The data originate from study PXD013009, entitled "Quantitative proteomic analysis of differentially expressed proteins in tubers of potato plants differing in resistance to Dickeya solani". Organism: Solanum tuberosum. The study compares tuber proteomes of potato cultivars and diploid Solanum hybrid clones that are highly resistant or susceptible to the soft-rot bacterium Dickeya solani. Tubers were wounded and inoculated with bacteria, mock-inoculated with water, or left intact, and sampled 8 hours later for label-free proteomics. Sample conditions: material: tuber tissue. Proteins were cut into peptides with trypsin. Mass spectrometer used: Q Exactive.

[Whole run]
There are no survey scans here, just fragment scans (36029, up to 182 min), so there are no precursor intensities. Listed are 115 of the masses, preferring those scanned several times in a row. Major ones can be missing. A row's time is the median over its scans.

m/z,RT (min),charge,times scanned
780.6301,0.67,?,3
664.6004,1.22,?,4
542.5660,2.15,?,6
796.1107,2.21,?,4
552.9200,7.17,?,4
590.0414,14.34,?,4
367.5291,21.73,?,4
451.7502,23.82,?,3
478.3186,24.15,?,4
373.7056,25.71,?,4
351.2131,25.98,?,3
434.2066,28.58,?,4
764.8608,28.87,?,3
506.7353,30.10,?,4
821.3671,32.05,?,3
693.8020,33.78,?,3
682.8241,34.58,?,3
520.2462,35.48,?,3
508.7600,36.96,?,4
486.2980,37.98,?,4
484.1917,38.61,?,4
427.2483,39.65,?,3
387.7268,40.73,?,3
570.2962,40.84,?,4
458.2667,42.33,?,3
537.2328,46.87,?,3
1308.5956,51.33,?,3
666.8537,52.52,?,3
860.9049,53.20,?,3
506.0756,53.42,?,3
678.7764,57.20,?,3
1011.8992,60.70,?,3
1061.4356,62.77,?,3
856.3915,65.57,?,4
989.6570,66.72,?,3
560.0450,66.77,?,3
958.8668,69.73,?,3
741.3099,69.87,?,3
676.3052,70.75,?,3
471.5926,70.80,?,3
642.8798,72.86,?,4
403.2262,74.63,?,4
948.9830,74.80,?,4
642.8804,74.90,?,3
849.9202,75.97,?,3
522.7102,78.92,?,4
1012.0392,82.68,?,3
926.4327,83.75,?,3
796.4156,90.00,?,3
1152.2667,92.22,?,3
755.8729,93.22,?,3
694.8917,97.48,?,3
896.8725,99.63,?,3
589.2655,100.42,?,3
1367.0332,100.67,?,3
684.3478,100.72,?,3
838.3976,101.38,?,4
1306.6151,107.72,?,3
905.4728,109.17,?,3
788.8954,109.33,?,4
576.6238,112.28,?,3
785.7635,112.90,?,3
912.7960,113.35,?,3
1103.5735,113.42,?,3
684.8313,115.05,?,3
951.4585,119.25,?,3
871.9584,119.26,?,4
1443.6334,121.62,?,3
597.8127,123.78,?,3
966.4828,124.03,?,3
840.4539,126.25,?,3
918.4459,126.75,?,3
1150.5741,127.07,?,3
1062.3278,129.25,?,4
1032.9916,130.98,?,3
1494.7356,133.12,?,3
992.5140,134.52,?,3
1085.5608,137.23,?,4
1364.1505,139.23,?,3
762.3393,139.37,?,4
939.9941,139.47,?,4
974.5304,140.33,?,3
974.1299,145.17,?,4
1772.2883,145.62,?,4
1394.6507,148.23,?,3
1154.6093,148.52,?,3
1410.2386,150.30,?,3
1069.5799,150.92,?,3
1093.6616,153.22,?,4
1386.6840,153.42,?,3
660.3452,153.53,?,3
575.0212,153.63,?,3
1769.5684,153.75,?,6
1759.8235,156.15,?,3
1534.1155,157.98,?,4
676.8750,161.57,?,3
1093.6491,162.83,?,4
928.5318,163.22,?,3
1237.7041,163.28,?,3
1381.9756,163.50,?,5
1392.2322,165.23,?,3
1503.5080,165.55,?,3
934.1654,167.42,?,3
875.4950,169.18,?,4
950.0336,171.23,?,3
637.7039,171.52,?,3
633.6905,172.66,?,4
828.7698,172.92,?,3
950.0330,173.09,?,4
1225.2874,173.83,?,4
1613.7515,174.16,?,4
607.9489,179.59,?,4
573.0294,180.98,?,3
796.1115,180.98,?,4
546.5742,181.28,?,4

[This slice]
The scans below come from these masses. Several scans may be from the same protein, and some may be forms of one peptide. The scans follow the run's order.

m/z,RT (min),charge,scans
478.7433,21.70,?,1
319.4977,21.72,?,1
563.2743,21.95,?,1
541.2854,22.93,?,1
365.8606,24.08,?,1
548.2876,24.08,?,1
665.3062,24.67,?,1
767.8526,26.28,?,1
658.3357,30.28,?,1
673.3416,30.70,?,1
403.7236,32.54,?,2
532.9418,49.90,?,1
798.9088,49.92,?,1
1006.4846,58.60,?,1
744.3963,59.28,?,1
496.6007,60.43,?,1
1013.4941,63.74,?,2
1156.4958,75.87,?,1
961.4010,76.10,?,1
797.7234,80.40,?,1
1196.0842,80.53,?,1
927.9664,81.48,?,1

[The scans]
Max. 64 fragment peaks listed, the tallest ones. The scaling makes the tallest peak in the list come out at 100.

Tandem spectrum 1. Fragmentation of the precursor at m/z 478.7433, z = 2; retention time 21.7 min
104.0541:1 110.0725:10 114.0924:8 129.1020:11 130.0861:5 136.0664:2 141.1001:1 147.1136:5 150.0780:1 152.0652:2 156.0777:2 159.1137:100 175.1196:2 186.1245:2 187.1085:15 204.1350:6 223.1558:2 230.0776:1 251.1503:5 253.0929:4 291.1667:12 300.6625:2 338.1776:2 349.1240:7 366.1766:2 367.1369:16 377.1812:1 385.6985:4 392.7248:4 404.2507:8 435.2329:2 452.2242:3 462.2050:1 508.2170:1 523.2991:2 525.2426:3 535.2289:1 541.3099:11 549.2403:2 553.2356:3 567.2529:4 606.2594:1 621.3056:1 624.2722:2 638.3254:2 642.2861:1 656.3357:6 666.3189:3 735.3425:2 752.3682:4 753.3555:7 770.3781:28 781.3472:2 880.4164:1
Sequence: SVNDHLSGK
Certainty: 0.99
From: Translation elongation factor EF1B beta/delta subunit guanine nucleotide exchange domain-containing protein (KY290_008702, A0ABQ7W954)
Matched peaks: 159.1137 [a2]; 770.3781 [y7]; 367.1369 [internal-NDH]; 187.1085 [b2]; 291.1667 [y3]; 129.1020 [y1-H2O]; 541.3099 [y5]; 110.0725 [imm. H]; 404.2507 [y4]; 753.3555 [b7]; 656.3357 [y6]; 204.1350 [y2]; 251.1503 [internal-HL]; 147.1136 [y1]; 130.0861 [y1-NH3]; 385.6985 [y7 2+]; 253.0929 [internal-DH]; 752.3682 [y7-H2O]; 525.2426 [a5]; 553.2356 [b5]; 666.3189 [b6]; 735.3425 [b7-H2O]; 638.3254 [y6-H2O]; 366.1766 [internal-DHL]; 223.1558 [internal-HL-CO]; 186.1245 [y2-H2O]; 523.2991 [y5-H2O]; 435.2329 [y8 2+]; 377.1812 [b7 2+]; 230.0776 [internal-ND]; 535.2289 [b5-H2O]

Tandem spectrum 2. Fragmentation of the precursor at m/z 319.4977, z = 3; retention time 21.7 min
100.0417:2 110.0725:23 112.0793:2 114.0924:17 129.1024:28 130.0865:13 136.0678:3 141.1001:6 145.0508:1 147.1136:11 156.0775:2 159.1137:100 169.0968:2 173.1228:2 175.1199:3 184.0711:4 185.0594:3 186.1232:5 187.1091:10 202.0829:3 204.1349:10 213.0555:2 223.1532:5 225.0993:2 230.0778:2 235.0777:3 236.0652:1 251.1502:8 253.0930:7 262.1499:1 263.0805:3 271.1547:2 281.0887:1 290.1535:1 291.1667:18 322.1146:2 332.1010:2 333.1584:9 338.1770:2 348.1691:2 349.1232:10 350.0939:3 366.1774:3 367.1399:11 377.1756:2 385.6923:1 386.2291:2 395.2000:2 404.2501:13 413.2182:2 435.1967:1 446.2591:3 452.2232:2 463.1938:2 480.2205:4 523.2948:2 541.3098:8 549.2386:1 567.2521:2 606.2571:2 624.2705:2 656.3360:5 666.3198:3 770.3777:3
The same neutral mass as scan 1, at another charge and at about the same time. The peaks in common include scan 1's y1, y2, y3, y4, y5, y6, y7 and y7 2+.
Sequence: SVNDHLSGK
Certainty: 0.99
From: Translation elongation factor EF1B beta/delta subunit guanine nucleotide exchange domain-containing protein (KY290_008702, A0ABQ7W954)
Matched peaks: 159.1137 [a2]; 129.1024 [y1-H2O]; 110.0725 [imm. H]; 291.1667 [y3]; 130.0865 [y1-NH3]; 404.2501 [y4]; 147.1136 [y1]; 204.1349 [y2]; 187.1091 [b2]; 251.1502 [internal-HL]; 541.3098 [y5]; 253.0930 [internal-DH]; 186.1232 [y2-H2O]; 656.3360 [y6]; 223.1532 [internal-HL-CO]; 480.2205 [internal-NDHL]; 770.3777 [y7]; 366.1774 [internal-DHL]; 202.0829 [internal-ND-CO]; 666.3198 [b6]; 230.0778 [internal-ND]; 169.0968 [b2-H2O]; 377.1756 [b7 2+]; 225.0993 [internal-DH-CO]; 271.1547 [y5 2+]; 523.2948 [y5-H2O]; 385.6923 [y7 2+]; 262.1499 [y5-H2O 2+]

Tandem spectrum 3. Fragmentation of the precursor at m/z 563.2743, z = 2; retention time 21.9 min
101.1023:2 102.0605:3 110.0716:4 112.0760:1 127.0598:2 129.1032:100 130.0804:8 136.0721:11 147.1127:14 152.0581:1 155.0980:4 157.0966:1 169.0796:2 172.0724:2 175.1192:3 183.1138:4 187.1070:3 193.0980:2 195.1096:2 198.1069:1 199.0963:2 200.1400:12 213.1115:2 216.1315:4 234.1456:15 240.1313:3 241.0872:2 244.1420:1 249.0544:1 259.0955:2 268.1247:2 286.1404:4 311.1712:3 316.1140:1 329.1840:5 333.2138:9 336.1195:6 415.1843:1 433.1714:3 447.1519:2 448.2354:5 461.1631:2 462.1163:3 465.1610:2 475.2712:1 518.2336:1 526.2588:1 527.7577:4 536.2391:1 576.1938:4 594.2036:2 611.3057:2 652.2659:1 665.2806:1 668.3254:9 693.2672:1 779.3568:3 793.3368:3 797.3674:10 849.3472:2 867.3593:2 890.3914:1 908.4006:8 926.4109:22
Sequence: AKEEGYDVSK
Certainty: 0.99
From: a variant or close relative of Temperature-induced lipocalin (TIL', Q38JD8)
Matched peaks: 129.1032 [y1-H2O]; 926.4109 [y8]; 234.1456 [y2]; 147.1127 [y1]; 200.1400 [b2]; 797.3674 [y7]; 333.2138 [y3]; 668.3254 [y6]; 908.4006 [y8-H2O]; 336.1195 [internal-GYD]; 329.1840 [b3]; 448.2354 [y4]; 216.1315 [y2-H2O]; 527.7577 [y9 2+]; 183.1138 [b2-NH3]; 311.1712 [b3-H2O]; 779.3568 [y7-H2O]; 793.3368 [b7]; 465.1610 [internal-EGYD]; 611.3057 [y5]; 316.1140 [internal-EEG]

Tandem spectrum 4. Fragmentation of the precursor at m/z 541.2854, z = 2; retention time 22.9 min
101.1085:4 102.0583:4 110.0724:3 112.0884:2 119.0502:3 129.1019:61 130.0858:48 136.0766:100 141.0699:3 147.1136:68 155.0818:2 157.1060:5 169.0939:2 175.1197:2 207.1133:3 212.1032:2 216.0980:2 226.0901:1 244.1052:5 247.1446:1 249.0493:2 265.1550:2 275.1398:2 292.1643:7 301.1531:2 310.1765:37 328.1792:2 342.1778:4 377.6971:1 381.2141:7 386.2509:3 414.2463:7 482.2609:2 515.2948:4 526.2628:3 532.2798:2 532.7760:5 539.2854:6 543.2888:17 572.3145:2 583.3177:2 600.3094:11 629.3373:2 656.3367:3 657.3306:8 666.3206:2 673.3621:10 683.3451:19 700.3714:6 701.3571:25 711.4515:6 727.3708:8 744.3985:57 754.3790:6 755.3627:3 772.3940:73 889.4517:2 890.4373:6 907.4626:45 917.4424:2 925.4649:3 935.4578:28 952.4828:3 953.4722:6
Sequence: RGSIEGTAYK
Certainty: 0.99
From: Temperature-induced lipocalin (TIL', Q38JD8)
Matched peaks: 136.0766 [imm. Y]; 772.3940 [b8]; 147.1136 [y1]; 129.1019 [y1-H2O]; 744.3985 [a8]; 130.0858 [y1-NH3]; 907.4626 [a9]; 310.1765 [y2]; 935.4578 [b9]; 701.3571 [b7]; 683.3451 [b7-H2O]; 543.2888 [b5]; 600.3094 [b6]; 673.3621 [a7]; 381.2141 [y3]; 292.1643 [y2-H2O]; 414.2463 [b4]; 754.3790 [b8-H2O]; 539.2854 [y5]; 532.7760 [p-NH3 2+]; 515.2948 [a5]; 342.1778 [b7-H2O 2+]; 101.1085 [imm. K]; 386.2509 [a4]; 526.2628 [b5-NH3]; 755.3627 [b8-NH3]; 925.4649 [y9]; 917.4424 [b9-H2O]; 532.2798 [p-H2O 2+]; 112.0884 [imm. R-NH3]; 482.2609 [y4]; 572.3145 [a6]; 377.6971 [b8-H2O 2+]

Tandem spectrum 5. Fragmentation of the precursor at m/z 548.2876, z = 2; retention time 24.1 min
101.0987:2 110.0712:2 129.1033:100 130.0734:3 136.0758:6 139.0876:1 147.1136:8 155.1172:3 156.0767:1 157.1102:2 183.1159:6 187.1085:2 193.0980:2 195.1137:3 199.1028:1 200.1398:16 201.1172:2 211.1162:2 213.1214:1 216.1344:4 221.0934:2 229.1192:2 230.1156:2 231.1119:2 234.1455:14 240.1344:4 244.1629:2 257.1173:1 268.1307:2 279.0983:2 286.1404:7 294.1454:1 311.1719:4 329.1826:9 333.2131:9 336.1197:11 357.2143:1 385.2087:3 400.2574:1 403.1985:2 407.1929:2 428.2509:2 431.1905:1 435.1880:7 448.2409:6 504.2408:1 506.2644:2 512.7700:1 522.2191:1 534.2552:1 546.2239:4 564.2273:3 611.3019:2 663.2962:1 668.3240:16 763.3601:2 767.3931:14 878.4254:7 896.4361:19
Sequence: AKEVGYDVSK
Certainty: 0.99
From: Temperature-induced lipocalin (TIL', Q38JD8)
Matched peaks: 129.1033 [y1-H2O]; 896.4361 [y8]; 200.1398 [b2]; 668.3240 [y6]; 234.1455 [y2]; 767.3931 [y7]; 336.1197 [internal-GYD]; 333.2131 [y3]; 329.1826 [b3]; 147.1136 [y1]; 878.4254 [y8-H2O]; 435.1880 [internal-VGYD]; 286.1404 [internal-EVG]; 183.1159 [b2-NH3]; 448.2409 [y4]; 136.0758 [imm. Y]; 311.1719 [b3-H2O]; 216.1344 [y2-H2O]; 193.0980 [internal-GY-CO]; 611.3019 [y5]; 268.1307 [internal-EVG-H2O]; 221.0934 [internal-GY]; 187.1085 [internal-VS]; 229.1192 [internal-EV]; 428.2509 [b4]; 279.0983 [internal-YD]; 763.3601 [b7]; 512.7700 [y9 2+]; 357.2143 [internal-KEV]; 400.2574 [a4]

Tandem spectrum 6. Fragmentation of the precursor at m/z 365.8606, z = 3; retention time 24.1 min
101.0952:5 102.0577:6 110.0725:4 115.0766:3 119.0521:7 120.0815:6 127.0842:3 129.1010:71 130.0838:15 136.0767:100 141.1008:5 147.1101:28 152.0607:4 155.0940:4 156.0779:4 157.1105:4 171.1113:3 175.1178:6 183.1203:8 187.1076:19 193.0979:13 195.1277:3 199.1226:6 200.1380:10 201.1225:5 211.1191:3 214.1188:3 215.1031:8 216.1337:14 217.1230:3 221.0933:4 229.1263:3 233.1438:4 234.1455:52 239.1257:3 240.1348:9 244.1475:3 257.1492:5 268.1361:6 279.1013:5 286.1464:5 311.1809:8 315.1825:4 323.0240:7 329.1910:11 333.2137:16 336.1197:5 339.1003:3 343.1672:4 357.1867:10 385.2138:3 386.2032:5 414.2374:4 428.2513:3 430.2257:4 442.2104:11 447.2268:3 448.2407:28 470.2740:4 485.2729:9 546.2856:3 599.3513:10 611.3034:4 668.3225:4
The same neutral mass as scan 5, in a different charge state and at about the same time. Shared peaks include that scan's b2, b4, y2, y3, y4, y5 and y6.
Sequence: AKEVGYDVSK
Certainty: 0.99
From: Temperature-induced lipocalin (TIL', Q38JD8)
Matched peaks: 136.0767 [imm. Y]; 129.1010 [y1-H2O]; 234.1455 [y2]; 448.2407 [y4]; 187.1076 [internal-VS]; 333.2137 [y3]; 216.1337 [y2-H2O]; 193.0979 [internal-GY-CO]; 200.1380 [b2]; 485.2729 [b5]; 215.1031 [internal-DV]; 336.1197 [internal-GYD]; 430.2257 [y4-H2O]; 414.2374 [internal-KEVG]; 221.0933 [internal-GY]; 668.3225 [y6]; 611.3034 [y5]; 428.2513 [b4]

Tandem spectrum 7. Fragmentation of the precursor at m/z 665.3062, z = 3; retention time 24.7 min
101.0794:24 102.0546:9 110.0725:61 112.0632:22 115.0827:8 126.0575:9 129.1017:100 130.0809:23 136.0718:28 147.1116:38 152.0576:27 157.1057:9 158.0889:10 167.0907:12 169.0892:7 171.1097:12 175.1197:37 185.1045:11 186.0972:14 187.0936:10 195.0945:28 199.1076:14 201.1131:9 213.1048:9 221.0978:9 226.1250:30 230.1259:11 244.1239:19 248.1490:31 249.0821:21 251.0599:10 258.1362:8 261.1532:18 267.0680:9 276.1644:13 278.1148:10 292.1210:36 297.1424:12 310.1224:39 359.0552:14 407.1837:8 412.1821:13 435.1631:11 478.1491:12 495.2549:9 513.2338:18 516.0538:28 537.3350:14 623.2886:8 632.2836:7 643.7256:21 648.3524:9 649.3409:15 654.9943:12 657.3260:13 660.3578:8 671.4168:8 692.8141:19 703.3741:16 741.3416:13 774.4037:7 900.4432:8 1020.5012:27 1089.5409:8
Sequence: TPQADPPPDGEDAPKDDTK
Certainty: 0.90
From: Temperature-induced lipocalin (TIL', Q38JD8)
Matched peaks: 129.1017 [y1-H2O]; 147.1116 [y1]; 692.8141 [y13 2+]; 513.2338 [b5]; 703.3741 [y6]; 199.1076 [b2]; 741.3416 [y14 2+]; 171.1097 [a2]; 102.0546 [imm. E]; 774.4037 [y7]

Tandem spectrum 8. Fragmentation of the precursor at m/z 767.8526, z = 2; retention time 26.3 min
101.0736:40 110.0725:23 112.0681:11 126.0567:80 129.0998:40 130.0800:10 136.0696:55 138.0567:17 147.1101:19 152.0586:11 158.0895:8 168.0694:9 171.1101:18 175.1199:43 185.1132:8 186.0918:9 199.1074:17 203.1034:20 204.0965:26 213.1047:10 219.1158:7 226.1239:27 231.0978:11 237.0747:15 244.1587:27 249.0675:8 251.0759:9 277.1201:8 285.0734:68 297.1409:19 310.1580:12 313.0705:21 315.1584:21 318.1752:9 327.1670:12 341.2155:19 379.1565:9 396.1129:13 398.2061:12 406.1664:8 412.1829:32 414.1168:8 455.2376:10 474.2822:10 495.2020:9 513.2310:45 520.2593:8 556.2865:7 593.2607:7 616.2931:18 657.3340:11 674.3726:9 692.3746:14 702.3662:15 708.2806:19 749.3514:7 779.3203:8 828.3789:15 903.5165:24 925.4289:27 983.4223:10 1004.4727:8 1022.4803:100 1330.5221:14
Relative to scan 7, the neutral mass is about 459.21 Da lighter. The peaks in common include scan 7's b2, b5 and y1.
Sequence: TPQADPPPDGEDAPK
Certainty: 0.99
From: Temperature-induced lipocalin (TIL', Q38JD8)
Matched peaks: 1022.4803 [y10]; 513.2310 [b5]; 412.1829 [internal-PQAD]; 925.4289 [y9]; 147.1101 [y1]; 171.1101 [a2]; 616.2931 [y6]; 199.1074 [b2]; 828.3789 [y8]; 398.2061 [b4]; 327.1670 [b3]; 1004.4727 [y10-H2O]; 593.2607 [b6-NH3]

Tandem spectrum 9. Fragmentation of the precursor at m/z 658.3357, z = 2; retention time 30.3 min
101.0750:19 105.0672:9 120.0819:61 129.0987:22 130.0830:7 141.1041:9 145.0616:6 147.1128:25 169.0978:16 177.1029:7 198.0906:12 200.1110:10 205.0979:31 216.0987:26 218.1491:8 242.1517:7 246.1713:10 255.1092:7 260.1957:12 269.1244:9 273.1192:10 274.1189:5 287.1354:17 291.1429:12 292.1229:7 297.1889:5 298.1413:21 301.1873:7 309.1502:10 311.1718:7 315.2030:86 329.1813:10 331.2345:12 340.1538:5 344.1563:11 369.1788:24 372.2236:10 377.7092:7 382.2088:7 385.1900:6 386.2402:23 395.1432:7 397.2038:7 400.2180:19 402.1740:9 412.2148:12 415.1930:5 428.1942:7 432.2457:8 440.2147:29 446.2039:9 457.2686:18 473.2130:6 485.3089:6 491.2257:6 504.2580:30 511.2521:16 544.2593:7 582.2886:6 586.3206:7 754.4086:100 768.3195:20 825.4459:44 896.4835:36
Sequence: FGSQAAPAEAAPAK
Certainty: 0.99
From: Translation elongation factor EF1B beta/delta subunit guanine nucleotide exchange domain-containing protein (KY290_008702, A0ABQ7W954)
Matched peaks: 754.4086 [y8]; 315.2030 [y3]; 120.0819 [imm. F]; 825.4459 [y9]; 896.4835 [y10]; 205.0979 [b2]; 504.2580 [y11-NH3 2+]; 440.2147 [internal-PAEAA]; 216.0987 [internal-SQ]; 147.1128 [y1]; 369.1788 [internal-APAE]; 386.2402 [y4]; 298.1413 [internal-PAE]; 287.1354 [internal-SQA]; 169.0978 [internal-AP]; 344.1563 [internal-GSQA]; 273.1192 [internal-GSQ]; 329.1813 [y7 2+]; 402.1740 [b4-H2O]; 269.1244 [internal-SQA-H2O]; 218.1491 [y2]; 586.3206 [y6]; 377.7092 [y8 2+]; 177.1029 [a2]; 255.1092 [internal-GSQ-H2O]; 311.1718 [internal-AAPA]; 473.2130 [b5-H2O]; 491.2257 [b5]; 145.0616 [internal-GS]; 274.1189 [b3-H2O]

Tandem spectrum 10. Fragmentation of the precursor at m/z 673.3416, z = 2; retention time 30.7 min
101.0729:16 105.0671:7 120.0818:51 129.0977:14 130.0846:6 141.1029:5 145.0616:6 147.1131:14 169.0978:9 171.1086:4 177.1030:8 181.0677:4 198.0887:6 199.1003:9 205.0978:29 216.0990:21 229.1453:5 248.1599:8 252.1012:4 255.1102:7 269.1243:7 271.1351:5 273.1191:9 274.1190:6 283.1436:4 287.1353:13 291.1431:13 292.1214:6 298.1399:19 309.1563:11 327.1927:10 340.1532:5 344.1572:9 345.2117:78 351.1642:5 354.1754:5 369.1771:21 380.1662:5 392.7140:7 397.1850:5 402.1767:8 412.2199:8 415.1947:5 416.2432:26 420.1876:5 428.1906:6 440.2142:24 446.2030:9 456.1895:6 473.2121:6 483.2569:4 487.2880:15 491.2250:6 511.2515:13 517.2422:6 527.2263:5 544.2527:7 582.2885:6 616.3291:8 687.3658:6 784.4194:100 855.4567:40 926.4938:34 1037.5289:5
Sequence: FGSQAAPAEAAPTK
Certainty: 0.99
From: a variant or close relative of Translation elongation factor EF1B beta/delta subunit guanine nucleotide exchange domain-containing protein (KY290_008702, A0ABQ7W954)
Matched peaks: 784.4194 [y8]; 345.2117 [y3]; 120.0818 [imm. F]; 855.4567 [y9]; 926.4938 [y10]; 205.0978 [b2]; 440.2142 [internal-PAEAA]; 369.1771 [internal-APAE]; 216.0990 [internal-SQ]; 298.1399 [internal-PAE]; 487.2880 [y5]; 147.1131 [y1]; 287.1353 [internal-SQA]; 344.1572 [internal-GSQA]; 169.0978 [internal-AP]; 273.1191 [internal-GSQ]; 402.1767 [b4-H2O]; 248.1599 [y2]; 177.1030 [a2]; 616.3291 [y6]; 269.1243 [internal-SQA-H2O]; 544.2527 [b6-H2O]; 392.7140 [y8 2+]; 255.1102 [internal-GSQ-H2O]; 198.0887 [internal-SQ-H2O]; 491.2250 [b5]; 473.2121 [b5-H2O]; 687.3658 [y7]; 145.0616 [internal-GS]; 274.1190 [b3-H2O]; 130.0846 [y1-NH3]; 420.1876 [b4]; 1037.5289 [y11-NH3]; 141.1029 [internal-AP-CO]

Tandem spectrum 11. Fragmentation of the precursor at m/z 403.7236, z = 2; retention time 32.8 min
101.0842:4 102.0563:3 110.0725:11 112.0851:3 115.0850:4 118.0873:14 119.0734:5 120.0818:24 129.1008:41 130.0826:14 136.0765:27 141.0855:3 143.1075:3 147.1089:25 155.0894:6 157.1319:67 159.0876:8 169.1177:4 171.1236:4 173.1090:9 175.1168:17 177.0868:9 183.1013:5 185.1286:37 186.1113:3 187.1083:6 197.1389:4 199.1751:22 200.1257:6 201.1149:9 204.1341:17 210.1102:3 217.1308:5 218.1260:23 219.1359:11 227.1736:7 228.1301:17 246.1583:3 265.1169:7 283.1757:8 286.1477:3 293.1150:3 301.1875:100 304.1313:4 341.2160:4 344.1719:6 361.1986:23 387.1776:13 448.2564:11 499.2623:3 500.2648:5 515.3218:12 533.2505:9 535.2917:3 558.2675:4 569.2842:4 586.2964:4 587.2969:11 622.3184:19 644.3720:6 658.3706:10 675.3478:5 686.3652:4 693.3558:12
Sequence: LASSFPGK
Certainty: 0.99
From: Translation elongation factor EF1B beta/delta subunit guanine nucleotide exchange domain-containing protein (KY290_008702, A0ABQ7W954)
Matched peaks: 301.1875 [y3]; 157.1319 [a2]; 129.1008 [y1-H2O]; 185.1286 [b2]; 120.0818 [imm. F]; 622.3184 [y6]; 204.1341 [y2]; 693.3558 [y7]; 448.2564 [y4]; 283.1757 [y3-H2O]; 187.1083 [y2-NH3]; 675.3478 [y7-H2O]; 535.2917 [y5]

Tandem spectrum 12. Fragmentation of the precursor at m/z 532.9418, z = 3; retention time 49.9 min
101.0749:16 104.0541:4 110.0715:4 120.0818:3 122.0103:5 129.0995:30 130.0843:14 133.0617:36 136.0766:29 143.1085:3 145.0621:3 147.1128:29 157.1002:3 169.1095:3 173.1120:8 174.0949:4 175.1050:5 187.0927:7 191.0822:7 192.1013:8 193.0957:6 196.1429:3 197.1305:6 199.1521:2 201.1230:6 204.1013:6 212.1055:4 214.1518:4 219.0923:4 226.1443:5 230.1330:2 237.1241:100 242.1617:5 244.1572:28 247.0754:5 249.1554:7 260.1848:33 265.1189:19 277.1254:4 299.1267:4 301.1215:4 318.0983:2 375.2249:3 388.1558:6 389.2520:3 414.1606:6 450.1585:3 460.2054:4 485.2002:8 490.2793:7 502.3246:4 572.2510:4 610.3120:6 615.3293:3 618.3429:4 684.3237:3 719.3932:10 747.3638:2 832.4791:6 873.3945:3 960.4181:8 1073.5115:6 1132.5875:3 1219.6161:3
Sequence: TYISGDQLTKDDIK
Certainty: 0.99
From: Translation elongation factor EF1B beta/delta subunit guanine nucleotide exchange domain-containing protein (KY290_008702, A0ABQ7W954)
Matched peaks: 237.1241 [a2]; 136.0766 [imm. Y]; 147.1128 [y1]; 265.1189 [b2]; 130.0843 [y1-NH3]; 719.3932 [y6]; 832.4791 [y7]; 610.3120 [y11 2+]; 618.3429 [y5]; 460.2054 [internal-TKDD]; 375.2249 [y3]; 1219.6161 [y11]; 1132.5875 [y10]

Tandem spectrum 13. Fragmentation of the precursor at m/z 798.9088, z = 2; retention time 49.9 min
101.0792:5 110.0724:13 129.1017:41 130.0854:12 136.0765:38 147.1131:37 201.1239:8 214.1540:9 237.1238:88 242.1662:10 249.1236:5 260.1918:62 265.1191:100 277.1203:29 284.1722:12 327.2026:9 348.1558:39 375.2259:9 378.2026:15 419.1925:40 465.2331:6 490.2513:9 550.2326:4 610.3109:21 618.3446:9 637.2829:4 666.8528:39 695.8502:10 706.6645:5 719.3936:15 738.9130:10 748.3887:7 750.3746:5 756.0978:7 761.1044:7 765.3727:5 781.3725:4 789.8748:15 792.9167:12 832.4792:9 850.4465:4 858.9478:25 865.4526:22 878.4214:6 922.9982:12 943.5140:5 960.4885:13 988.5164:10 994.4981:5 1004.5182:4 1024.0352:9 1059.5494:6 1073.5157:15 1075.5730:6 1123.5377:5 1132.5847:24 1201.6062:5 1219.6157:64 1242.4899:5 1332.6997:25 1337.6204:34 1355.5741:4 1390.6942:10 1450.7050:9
The same neutral mass as scan 12, at another charge and at about the same time. Shared peaks include that scan's y1, y3, y5, y6, y7, y10, y11 and y11 2+.
Sequence: TYISGDQLTKDDIK
Certainty: 0.99
From: Translation elongation factor EF1B beta/delta subunit guanine nucleotide exchange domain-containing protein (KY290_008702, A0ABQ7W954)
Matched peaks: 265.1191 [b2]; 237.1238 [a2]; 1219.6157 [y11]; 129.1017 [y1-H2O]; 666.8528 [y12 2+]; 136.0765 [imm. Y]; 147.1131 [y1]; 1337.6204 [b12]; 1332.6997 [y12]; 1132.5847 [y10]; 610.3109 [y11 2+]; 719.3936 [y6]; 378.2026 [b3]; 130.0854 [y1-NH3]; 618.3446 [y5]; 375.2259 [y3]; 832.4792 [y7]; 1450.7050 [b13]; 490.2513 [y4]; 201.1239 [internal-IS]; 748.3887 [y13 2+]; 465.2331 [b4]; 1075.5730 [y9]; 878.4214 [b8]; 943.5140 [y8-NH3]; 1201.6062 [y11-H2O]; 637.2829 [b6]

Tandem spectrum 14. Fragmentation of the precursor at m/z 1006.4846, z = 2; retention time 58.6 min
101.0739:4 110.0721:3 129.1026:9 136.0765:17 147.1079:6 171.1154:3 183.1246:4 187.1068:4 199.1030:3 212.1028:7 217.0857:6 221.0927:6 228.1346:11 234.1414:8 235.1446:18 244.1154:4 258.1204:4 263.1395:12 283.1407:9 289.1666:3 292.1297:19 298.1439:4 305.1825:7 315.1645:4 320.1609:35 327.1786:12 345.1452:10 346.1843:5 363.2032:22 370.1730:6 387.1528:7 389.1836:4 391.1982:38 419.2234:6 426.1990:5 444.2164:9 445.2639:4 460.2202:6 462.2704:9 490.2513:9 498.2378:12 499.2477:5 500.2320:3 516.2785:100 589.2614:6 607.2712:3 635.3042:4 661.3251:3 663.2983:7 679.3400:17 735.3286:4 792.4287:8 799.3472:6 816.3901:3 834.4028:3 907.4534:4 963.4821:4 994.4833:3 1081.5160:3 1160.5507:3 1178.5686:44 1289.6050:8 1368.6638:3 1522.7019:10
Sequence: VYGAVSEQPSSDLYPNASK
Certainty: 0.99
From: a variant or close relative of Translation elongation factor EF1B beta/delta subunit guanine nucleotide exchange domain-containing protein (KY290_008702, A0ABQ7W954)
Matched peaks: 516.2785 [y5]; 1178.5686 [y11]; 391.1982 [b4]; 320.1609 [b3]; 363.2032 [a4]; 292.1297 [internal-YGA]; 235.1446 [a2]; 136.0765 [imm. Y]; 679.3400 [y6]; 263.1395 [b2]; 228.1346 [internal-GAV]; 1522.7019 [y14]; 283.1407 [internal-PNA]; 129.1026 [y1-H2O]; 1289.6050 [y12-NH3]; 792.4287 [y7]; 212.1028 [internal-PN]; 387.1528 [internal-PSSD]; 663.2983 [internal-PSSDLY]; 305.1825 [y3]; 419.2234 [y4]; 221.0927 [internal-YG]; 370.1730 [internal-PNAS]; 499.2477 [y5-NH3]; 315.1645 [internal-GAVS]; 187.1068 [internal-VS]; 907.4534 [y8]; 994.4833 [y9]; 1160.5507 [y11-H2O]; 1081.5160 [y10]; 661.3251 [y6-H2O]; 500.2320 [internal-PSSDL]; 816.3901 [b8-H2O]; 834.4028 [b8]

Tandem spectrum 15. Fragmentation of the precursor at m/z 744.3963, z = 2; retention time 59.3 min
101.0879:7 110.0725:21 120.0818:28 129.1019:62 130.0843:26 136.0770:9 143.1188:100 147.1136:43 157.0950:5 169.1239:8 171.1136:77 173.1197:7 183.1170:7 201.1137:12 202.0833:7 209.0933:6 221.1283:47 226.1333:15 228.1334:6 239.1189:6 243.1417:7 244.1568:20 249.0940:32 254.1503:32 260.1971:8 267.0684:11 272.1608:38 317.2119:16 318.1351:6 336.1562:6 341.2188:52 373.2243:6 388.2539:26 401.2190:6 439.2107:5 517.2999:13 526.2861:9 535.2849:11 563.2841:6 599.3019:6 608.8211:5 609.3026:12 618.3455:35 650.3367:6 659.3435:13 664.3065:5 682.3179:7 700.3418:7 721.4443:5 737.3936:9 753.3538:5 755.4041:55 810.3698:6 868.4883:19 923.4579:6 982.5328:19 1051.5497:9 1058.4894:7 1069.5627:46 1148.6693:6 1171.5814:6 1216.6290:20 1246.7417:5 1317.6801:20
Sequence: AVTFSNLHTEAGLK
Certainty: 0.99
From: Translation elongation factor EF1B beta/delta subunit guanine nucleotide exchange domain-containing protein (KY290_008702, A0ABQ7W954)
Matched peaks: 143.1188 [a2]; 171.1136 [b2]; 129.1019 [y1-H2O]; 755.4041 [y7]; 1069.5627 [y10]; 147.1136 [y1]; 272.1608 [b3]; 618.3455 [y6]; 254.1503 [b3-H2O]; 120.0818 [imm. F]; 388.2539 [y4]; 130.0843 [y1-NH3]; 110.0725 [imm. H]; 1216.6290 [y11]; 1317.6801 [y12]; 982.5328 [y9]; 868.4883 [y8]; 517.2999 [y5]; 659.3435 [y12 2+]; 535.2849 [y10 2+]; 737.3936 [y7-H2O]; 1051.5497 [y10-H2O]; 260.1971 [y2]; 202.0833 [internal-SN]; 401.2190 [b4-H2O]; 650.3367 [y12-H2O 2+]; 228.1334 [internal-NL]; 336.1562 [internal-TFS]; 1171.5814 [b11]; 608.8211 [y11 2+]

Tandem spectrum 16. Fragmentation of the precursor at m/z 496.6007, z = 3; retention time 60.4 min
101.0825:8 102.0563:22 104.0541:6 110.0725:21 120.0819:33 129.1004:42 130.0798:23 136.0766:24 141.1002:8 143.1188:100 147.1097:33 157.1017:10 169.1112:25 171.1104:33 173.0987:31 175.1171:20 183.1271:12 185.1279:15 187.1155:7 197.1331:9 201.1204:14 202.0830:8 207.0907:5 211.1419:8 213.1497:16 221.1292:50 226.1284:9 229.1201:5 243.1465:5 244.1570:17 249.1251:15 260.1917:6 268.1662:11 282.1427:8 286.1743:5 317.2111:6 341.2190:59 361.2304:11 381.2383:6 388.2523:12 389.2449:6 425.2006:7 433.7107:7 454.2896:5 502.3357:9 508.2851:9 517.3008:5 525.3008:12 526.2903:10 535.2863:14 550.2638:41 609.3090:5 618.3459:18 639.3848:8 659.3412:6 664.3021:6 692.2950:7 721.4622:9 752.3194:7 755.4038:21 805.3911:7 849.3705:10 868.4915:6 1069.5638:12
Same neutral mass as scan 15, in a different charge state. Recurring here: that scan's y4, y5, y6, y7, y8, y10, y10 2+ and y12 2+.
Sequence: AVTFSNLHTEAGLK
Certainty: 0.99
From: Translation elongation factor EF1B beta/delta subunit guanine nucleotide exchange domain-containing protein (KY290_008702, A0ABQ7W954)
Matched peaks: 143.1188 [a2]; 120.0819 [imm. F]; 171.1104 [b2]; 102.0563 [imm. E]; 755.4038 [y7]; 110.0725 [imm. H]; 618.3459 [y6]; 535.2863 [y10 2+]; 1069.5638 [y10]; 388.2523 [y4]; 526.2903 [y10-H2O 2+]; 260.1917 [y2]; 659.3412 [y12 2+]; 868.4915 [y8]; 517.3008 [y5]

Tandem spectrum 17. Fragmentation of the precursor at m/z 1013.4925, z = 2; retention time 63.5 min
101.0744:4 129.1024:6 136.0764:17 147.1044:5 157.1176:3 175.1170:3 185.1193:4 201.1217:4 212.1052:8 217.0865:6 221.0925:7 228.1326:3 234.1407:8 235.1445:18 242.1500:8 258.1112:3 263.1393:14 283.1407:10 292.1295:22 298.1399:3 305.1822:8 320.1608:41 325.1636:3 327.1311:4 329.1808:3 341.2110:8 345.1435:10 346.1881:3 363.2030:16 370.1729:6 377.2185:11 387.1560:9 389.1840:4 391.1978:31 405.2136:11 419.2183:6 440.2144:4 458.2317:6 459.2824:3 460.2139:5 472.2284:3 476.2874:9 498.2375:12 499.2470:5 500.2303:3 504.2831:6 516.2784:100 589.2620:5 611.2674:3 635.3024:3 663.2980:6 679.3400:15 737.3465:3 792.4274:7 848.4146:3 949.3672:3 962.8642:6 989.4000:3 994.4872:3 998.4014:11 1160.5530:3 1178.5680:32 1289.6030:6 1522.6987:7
Sequence: VYGAISEQPSSDLYPNASK
Certainty: 0.99
From: Translation elongation factor EF1B beta/delta subunit guanine nucleotide exchange domain-containing protein (KY290_008702, A0ABQ7W954)
Matched peaks: 516.2784 [y5]; 320.1608 [b3]; 1178.5680 [y11]; 391.1978 [b4]; 292.1295 [internal-YGA]; 235.1445 [a2]; 136.0764 [imm. Y]; 363.2030 [a4]; 679.3400 [y6]; 263.1393 [b2]; 405.2136 [internal-YGAI]; 345.1435 [internal-SEQ]; 283.1407 [internal-PNA]; 476.2874 [a5]; 242.1500 [internal-GAI]; 305.1822 [y3]; 212.1052 [internal-PN]; 221.0925 [internal-YG]; 1522.6987 [y14]; 792.4274 [y7]; 663.2980 [internal-PSSDLY]; 504.2831 [b5]; 1289.6030 [y12-NH3]; 370.1729 [internal-PNAS]; 129.1024 [y1-H2O]; 499.2470 [y5-NH3]; 327.1311 [internal-SEQ-H2O]; 201.1217 [internal-IS]; 329.1808 [internal-GAIS]; 994.4872 [y9]; 848.4146 [b8]; 1160.5530 [y11-H2O]

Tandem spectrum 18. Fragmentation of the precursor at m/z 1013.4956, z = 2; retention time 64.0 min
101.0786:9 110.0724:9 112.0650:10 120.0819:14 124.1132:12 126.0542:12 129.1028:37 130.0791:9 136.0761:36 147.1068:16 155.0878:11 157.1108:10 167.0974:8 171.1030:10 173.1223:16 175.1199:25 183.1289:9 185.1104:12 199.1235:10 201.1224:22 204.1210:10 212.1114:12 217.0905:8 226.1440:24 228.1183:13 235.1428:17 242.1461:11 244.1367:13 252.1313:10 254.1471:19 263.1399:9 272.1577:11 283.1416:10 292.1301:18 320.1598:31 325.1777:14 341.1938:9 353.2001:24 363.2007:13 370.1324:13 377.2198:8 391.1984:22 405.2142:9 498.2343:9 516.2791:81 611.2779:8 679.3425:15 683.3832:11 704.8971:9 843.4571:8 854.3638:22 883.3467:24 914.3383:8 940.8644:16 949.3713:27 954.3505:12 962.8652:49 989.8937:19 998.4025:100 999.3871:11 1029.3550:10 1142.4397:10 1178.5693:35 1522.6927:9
The same precursor as scan 17. Shared peaks include that scan's b2, b3, b4, y5, y6, y11 and y14.
Sequence: VYGAISEQPSSDLYPNASK
Certainty: 0.90
From: Translation elongation factor EF1B beta/delta subunit guanine nucleotide exchange domain-containing protein (KY290_008702, A0ABQ7W954)
Matched peaks: 516.2791 [y5]; 129.1028 [y1-H2O]; 136.0761 [imm. Y]; 1178.5693 [y11]; 320.1598 [b3]; 391.1984 [b4]; 292.1301 [internal-YGA]; 235.1428 [a2]; 679.3425 [y6]; 363.2007 [a4]; 283.1416 [internal-PNA]; 263.1399 [b2]; 1522.6927 [y14]; 405.2142 [internal-YGAI]

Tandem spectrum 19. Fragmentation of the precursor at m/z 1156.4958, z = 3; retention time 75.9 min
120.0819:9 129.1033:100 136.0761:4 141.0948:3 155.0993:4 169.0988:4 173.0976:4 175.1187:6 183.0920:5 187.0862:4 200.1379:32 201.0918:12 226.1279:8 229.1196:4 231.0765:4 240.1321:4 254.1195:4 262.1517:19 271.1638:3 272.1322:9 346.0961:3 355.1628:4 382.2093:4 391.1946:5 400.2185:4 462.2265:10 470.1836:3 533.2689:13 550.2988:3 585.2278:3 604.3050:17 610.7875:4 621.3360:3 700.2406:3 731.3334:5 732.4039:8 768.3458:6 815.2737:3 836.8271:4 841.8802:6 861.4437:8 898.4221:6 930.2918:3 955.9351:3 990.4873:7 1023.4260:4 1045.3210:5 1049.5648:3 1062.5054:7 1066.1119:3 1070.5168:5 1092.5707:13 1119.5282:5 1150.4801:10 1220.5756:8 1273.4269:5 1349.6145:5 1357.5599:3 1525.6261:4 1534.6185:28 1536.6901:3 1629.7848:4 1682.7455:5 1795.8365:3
Sequence: EAAKPAADDDDDDDIDLFGEETEEEKAAAESR
Certainty: 0.99
From: Translation elongation factor EF1B beta/delta subunit guanine nucleotide exchange domain-containing protein (KY290_008702, A0ABQ7W954)
Matched peaks: 200.1379 [internal-AK]; 262.1517 [y2]; 604.3050 [y6]; 533.2689 [y5]; 462.2265 [y4]; 120.0819 [imm. F]; 732.4039 [y7]; 1220.5756 [y11]; 861.4437 [y8]; 990.4873 [y9]; 898.4221 [y16 2+]; 841.8802 [y15 2+]; 768.3458 [y14 2+]; 175.1187 [y1]; 1119.5282 [y10]; 1682.7455 [y15]; 1349.6145 [y12]; 391.1946 [y3]; 240.1321 [b5-H2O 2+]; 836.8271 [b16 2+]; 169.0988 [internal-PA]; 382.2093 [b4-H2O]; 355.1628 [internal-PAAD]; 400.2185 [b4]; 229.1196 [internal-DI]; 1525.6261 [y28-H2O 2+]; 610.7875 [y11 2+]; 550.2988 [b6-H2O]; 621.3360 [b7-H2O]; 955.9351 [y17 2+]; 1357.5599 [y24 2+]; 1795.8365 [y16]

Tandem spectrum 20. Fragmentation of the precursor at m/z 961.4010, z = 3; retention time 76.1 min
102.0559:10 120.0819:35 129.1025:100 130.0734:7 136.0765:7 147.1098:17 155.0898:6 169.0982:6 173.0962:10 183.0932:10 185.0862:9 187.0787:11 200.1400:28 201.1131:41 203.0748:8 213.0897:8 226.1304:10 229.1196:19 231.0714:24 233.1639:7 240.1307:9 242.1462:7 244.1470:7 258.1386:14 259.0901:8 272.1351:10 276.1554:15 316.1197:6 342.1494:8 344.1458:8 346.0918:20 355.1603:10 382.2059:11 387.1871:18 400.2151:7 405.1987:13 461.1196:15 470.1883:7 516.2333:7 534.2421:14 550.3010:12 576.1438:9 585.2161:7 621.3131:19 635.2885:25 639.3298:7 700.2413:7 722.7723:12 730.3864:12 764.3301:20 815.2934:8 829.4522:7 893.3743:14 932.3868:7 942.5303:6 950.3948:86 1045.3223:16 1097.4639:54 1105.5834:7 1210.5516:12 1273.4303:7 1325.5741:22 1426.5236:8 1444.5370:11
Compared with scan 19, this peptide measures about 585.28 Da lighter. Shared peaks include scan 19's b4. Shifted by that mass: that scan's y8 to 276.1554 (y2 here), y9 to 405.1987 (y3 here), y10 to 534.2421 (y4 here), y11 to 635.2885 (y5 here), y12 to 764.3301 (y6 here).
Sequence: EAAKPAADDDDDDDIDLFGEETEEEK
Certainty: 0.90
From: Translation elongation factor EF1B beta/delta subunit guanine nucleotide exchange domain-containing protein (KY290_008702, A0ABQ7W954)
Matched peaks: 129.1025 [y1-H2O]; 950.3948 [y8]; 1097.4639 [y9]; 120.0819 [imm. F]; 200.1400 [internal-AK]; 635.2885 [y5]; 1325.5741 [y11]; 764.3301 [y6]; 229.1196 [internal-DI]; 387.1871 [y3-H2O]; 276.1554 [y2]; 534.2421 [y4]; 893.3743 [y7]; 405.1987 [y3]; 550.3010 [b6-H2O]; 1210.5516 [y10]; 722.7723 [b14 2+]; 382.2059 [b4-H2O]; 1444.5370 [b14]; 355.1603 [internal-PAAD]; 102.0559 [a1]; 344.1458 [internal-DDI]; 1426.5236 [b14-H2O]; 259.0901 [internal-EE]; 932.3868 [y8-H2O]; 400.2151 [b4]; 585.2161 [internal-PAADDD]; 470.1883 [internal-PAADD]; 516.2333 [y4-H2O]; 169.0982 [internal-PA]

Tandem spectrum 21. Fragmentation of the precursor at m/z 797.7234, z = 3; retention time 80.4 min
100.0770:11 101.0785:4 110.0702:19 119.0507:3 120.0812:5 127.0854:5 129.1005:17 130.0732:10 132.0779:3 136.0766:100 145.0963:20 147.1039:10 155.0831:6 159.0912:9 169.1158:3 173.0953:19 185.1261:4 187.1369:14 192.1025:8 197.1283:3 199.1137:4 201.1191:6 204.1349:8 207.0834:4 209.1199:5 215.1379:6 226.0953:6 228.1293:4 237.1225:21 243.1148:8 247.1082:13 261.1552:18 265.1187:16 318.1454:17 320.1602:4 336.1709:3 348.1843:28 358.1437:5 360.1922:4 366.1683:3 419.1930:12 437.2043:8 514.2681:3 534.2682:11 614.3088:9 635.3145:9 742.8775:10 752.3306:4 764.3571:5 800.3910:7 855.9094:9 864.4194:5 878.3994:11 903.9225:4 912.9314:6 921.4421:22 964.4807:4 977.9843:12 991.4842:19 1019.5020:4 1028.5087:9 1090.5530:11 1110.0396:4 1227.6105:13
Sequence: ATYTLNQDGTVHVLNETWSGGK
Certainty: 0.99
From: Temperature-induced lipocalin (TIL', Q38JD8)
Matched peaks: 136.0766 [imm. Y]; 348.1843 [y4]; 921.4421 [y17 2+]; 237.1225 [internal-TY-CO]; 145.0963 [a2]; 991.4842 [y9]; 110.0702 [imm. H]; 261.1552 [y3]; 318.1454 [b3-H2O]; 129.1005 [y1-H2O]; 265.1187 [internal-TY]; 1227.6105 [y11]; 247.1082 [internal-TY-H2O]; 419.1930 [b4-H2O]; 977.9843 [y18 2+]; 1090.5530 [y10]; 878.3994 [y8]; 534.2682 [y5]; 742.8775 [y14 2+]; 1028.5087 [y19 2+]; 635.3145 [y6]; 614.3088 [y11 2+]; 159.0912 [imm. W]; 855.9094 [y16-NH3 2+]; 204.1349 [y2]; 437.2043 [b4]; 800.3910 [y15 2+]; 155.0831 [b2-H2O]; 912.9314 [y17-NH3 2+]; 215.1379 [internal-TL]; 864.4194 [y16 2+]; 764.3571 [y7]; 1019.5020 [y19-H2O 2+]; 1110.0396 [y20 2+]; 197.1283 [internal-TL-H2O]; 366.1683 [internal-TYT]

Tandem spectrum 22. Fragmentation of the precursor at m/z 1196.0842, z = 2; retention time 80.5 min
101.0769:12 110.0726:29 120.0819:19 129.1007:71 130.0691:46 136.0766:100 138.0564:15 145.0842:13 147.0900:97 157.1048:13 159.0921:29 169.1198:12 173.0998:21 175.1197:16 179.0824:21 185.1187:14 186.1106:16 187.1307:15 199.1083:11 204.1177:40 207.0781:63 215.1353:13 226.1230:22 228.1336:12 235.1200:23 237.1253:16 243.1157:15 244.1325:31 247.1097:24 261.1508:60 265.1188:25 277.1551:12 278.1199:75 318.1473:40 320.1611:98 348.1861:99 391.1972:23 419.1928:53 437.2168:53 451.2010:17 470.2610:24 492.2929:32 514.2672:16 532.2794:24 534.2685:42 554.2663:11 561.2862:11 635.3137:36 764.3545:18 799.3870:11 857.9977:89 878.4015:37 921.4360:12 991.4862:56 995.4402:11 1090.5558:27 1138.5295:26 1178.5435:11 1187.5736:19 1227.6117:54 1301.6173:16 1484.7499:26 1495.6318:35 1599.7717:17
Same neutral mass as scan 21, at another charge and at about the same time. Shared peaks include that scan's y5, y6, y7, y8, y9, y10, y11 and y17 2+.
Sequence: ATYTLNQDGTVHVLNETWSGGK
Certainty: 0.99
From: Temperature-induced lipocalin (TIL', Q38JD8)
Matched peaks: 136.0766 [imm. Y]; 348.1861 [y4]; 129.1007 [y1-H2O]; 261.1508 [y3]; 991.4862 [y9]; 1227.6117 [y11]; 419.1928 [b4-H2O]; 534.2685 [y5]; 318.1473 [b3-H2O]; 878.4015 [y8]; 635.3137 [y6]; 244.1325 [y3-NH3]; 159.0921 [imm. W]; 110.0726 [imm. H]; 1090.5558 [y10]; 1484.7499 [y14]; 265.1188 [internal-TY]; 247.1097 [internal-TY-H2O]; 532.2794 [b5-H2O]; 1187.5736 [p-NH3 2+]; 764.3545 [y7]; 1599.7717 [y15]; 1301.6173 [b12]; 237.1253 [internal-TY-CO]; 921.4360 [y17 2+]; 228.1336 [internal-LN]

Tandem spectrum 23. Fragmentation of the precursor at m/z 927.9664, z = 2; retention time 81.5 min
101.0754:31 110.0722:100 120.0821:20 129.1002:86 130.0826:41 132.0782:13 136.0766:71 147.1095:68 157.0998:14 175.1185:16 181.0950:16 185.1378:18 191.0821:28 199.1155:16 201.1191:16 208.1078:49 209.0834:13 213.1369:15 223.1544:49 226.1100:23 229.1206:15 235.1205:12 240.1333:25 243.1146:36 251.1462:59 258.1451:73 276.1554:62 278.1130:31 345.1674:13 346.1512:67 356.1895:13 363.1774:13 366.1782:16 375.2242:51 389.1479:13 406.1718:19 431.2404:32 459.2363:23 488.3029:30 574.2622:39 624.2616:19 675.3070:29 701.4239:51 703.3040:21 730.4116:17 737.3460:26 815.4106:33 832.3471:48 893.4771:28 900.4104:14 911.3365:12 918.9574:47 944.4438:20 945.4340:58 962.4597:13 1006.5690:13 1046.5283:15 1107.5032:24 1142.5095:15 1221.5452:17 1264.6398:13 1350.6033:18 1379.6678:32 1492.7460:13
Sequence: QPHLDEEIYNQLVEK
Certainty: 0.99
From: Temperature-induced lipocalin (TIL', Q38JD8)
Matched peaks: 110.0722 [imm. H]; 258.1451 [y2-H2O]; 136.0766 [imm. Y]; 346.1512 [b3-NH3]; 276.1554 [y2]; 945.4340 [b8-NH3]; 375.2242 [y3]; 208.1078 [b2-H2O]; 832.3471 [b7-NH3]; 918.9574 [p-H2O 2+]; 574.2622 [b5-NH3]; 815.4106 [y13 2+]; 1379.6678 [y11]; 278.1130 [internal-YN]; 488.3029 [y4]; 675.3070 [b11-H2O 2+]; 893.4771 [y7]; 1107.5032 [b9-H2O]; 459.2363 [b4-NH3]; 703.3040 [b6-NH3]; 944.4438 [b8-H2O]; 406.1718 [internal-YNQ]; 1350.6033 [b11-NH3]; 1221.5452 [b10-H2O]; 730.4116 [y6]; 366.1782 [internal-HLD]; 229.1206 [internal-LD]; 363.1774 [b3]; 1006.5690 [y8]; 345.1674 [b3-H2O]; 962.4597 [b8]; 1492.7460 [y12]; 1264.6398 [y10]; 235.1205 [internal-PH]

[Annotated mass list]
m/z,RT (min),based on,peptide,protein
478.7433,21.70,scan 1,SVNDHLSGK,Translation elongation factor EF1B beta/delta subunit guanine nucleotide exchange domain-containing protein (A0ABQ7W954)
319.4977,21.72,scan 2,SVNDHLSGK,Translation elongation factor EF1B beta/delta subunit guanine nucleotide exchange domain-containing protein (A0ABQ7W954)
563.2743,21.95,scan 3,AKEEGYDVSK,a variant or close relative of TIL'
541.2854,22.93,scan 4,RGSIEGTAYK,TIL'
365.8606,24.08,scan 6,AKEVGYDVSK,TIL'
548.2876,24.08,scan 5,AKEVGYDVSK,TIL'
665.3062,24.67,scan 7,TPQADPPPDGEDAPKDDTK,TIL'
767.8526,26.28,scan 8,TPQADPPPDGEDAPK,TIL'
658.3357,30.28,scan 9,FGSQAAPAEAAPAK,Translation elongation factor EF1B beta/delta subunit guanine nucleotide exchange domain-containing protein (A0ABQ7W954)
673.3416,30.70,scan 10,FGSQAAPAEAAPTK,a variant or close relative of Translation elongation factor EF1B beta/delta subunit guanine nucleotide exchange domain-containing protein (A0ABQ7W954)
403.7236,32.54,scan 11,LASSFPGK,Translation elongation factor EF1B beta/delta subunit guanine nucleotide exchange domain-containing protein (A0ABQ7W954)
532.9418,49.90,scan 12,TYISGDQLTKDDIK,Translation elongation factor EF1B beta/delta subunit guanine nucleotide exchange domain-containing protein (A0ABQ7W954)
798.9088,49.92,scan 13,TYISGDQLTKDDIK,Translation elongation factor EF1B beta/delta subunit guanine nucleotide exchange domain-containing protein (A0ABQ7W954)
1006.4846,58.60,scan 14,VYGAVSEQPSSDLYPNASK,a variant or close relative of Translation elongation factor EF1B beta/delta subunit guanine nucleotide exchange domain-containing protein (A0ABQ7W954)
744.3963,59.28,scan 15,AVTFSNLHTEAGLK,Translation elongation factor EF1B beta/delta subunit guanine nucleotide exchange domain-containing protein (A0ABQ7W954)
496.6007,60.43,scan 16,AVTFSNLHTEAGLK,Translation elongation factor EF1B beta/delta subunit guanine nucleotide exchange domain-containing protein (A0ABQ7W954)
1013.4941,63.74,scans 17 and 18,VYGAISEQPSSDLYPNASK,Translation elongation factor EF1B beta/delta subunit guanine nucleotide exchange domain-containing protein (A0ABQ7W954)
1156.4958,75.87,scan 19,EAAKPAADDDDDDDIDLFGEETEEEKAAAESR,Translation elongation factor EF1B beta/delta subunit guanine nucleotide exchange domain-containing protein (A0ABQ7W954)
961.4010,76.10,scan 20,EAAKPAADDDDDDDIDLFGEETEEEK,Translation elongation factor EF1B beta/delta subunit guanine nucleotide exchange domain-containing protein (A0ABQ7W954)
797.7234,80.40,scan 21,ATYTLNQDGTVHVLNETWSGGK,TIL'
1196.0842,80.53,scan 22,ATYTLNQDGTVHVLNETWSGGK,TIL'
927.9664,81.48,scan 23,QPHLDEEIYNQLVEK,TIL'

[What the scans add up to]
- Scans 1, 2, 9, 10, 11, 12, 13, 14, 15, 16, 17, 18, 19 and 20: 10 peptides of Translation elongation factor EF1B beta/delta subunit guanine nucleotide exchange domain-containing protein (KY290_008702, A0ABQ7W954) or of its close relatives.
- Scans 3, 4, 5, 6, 7, 8, 21, 22 and 23: 7 peptides of Temperature-induced lipocalin (TIL', Q38JD8) or of its close relatives.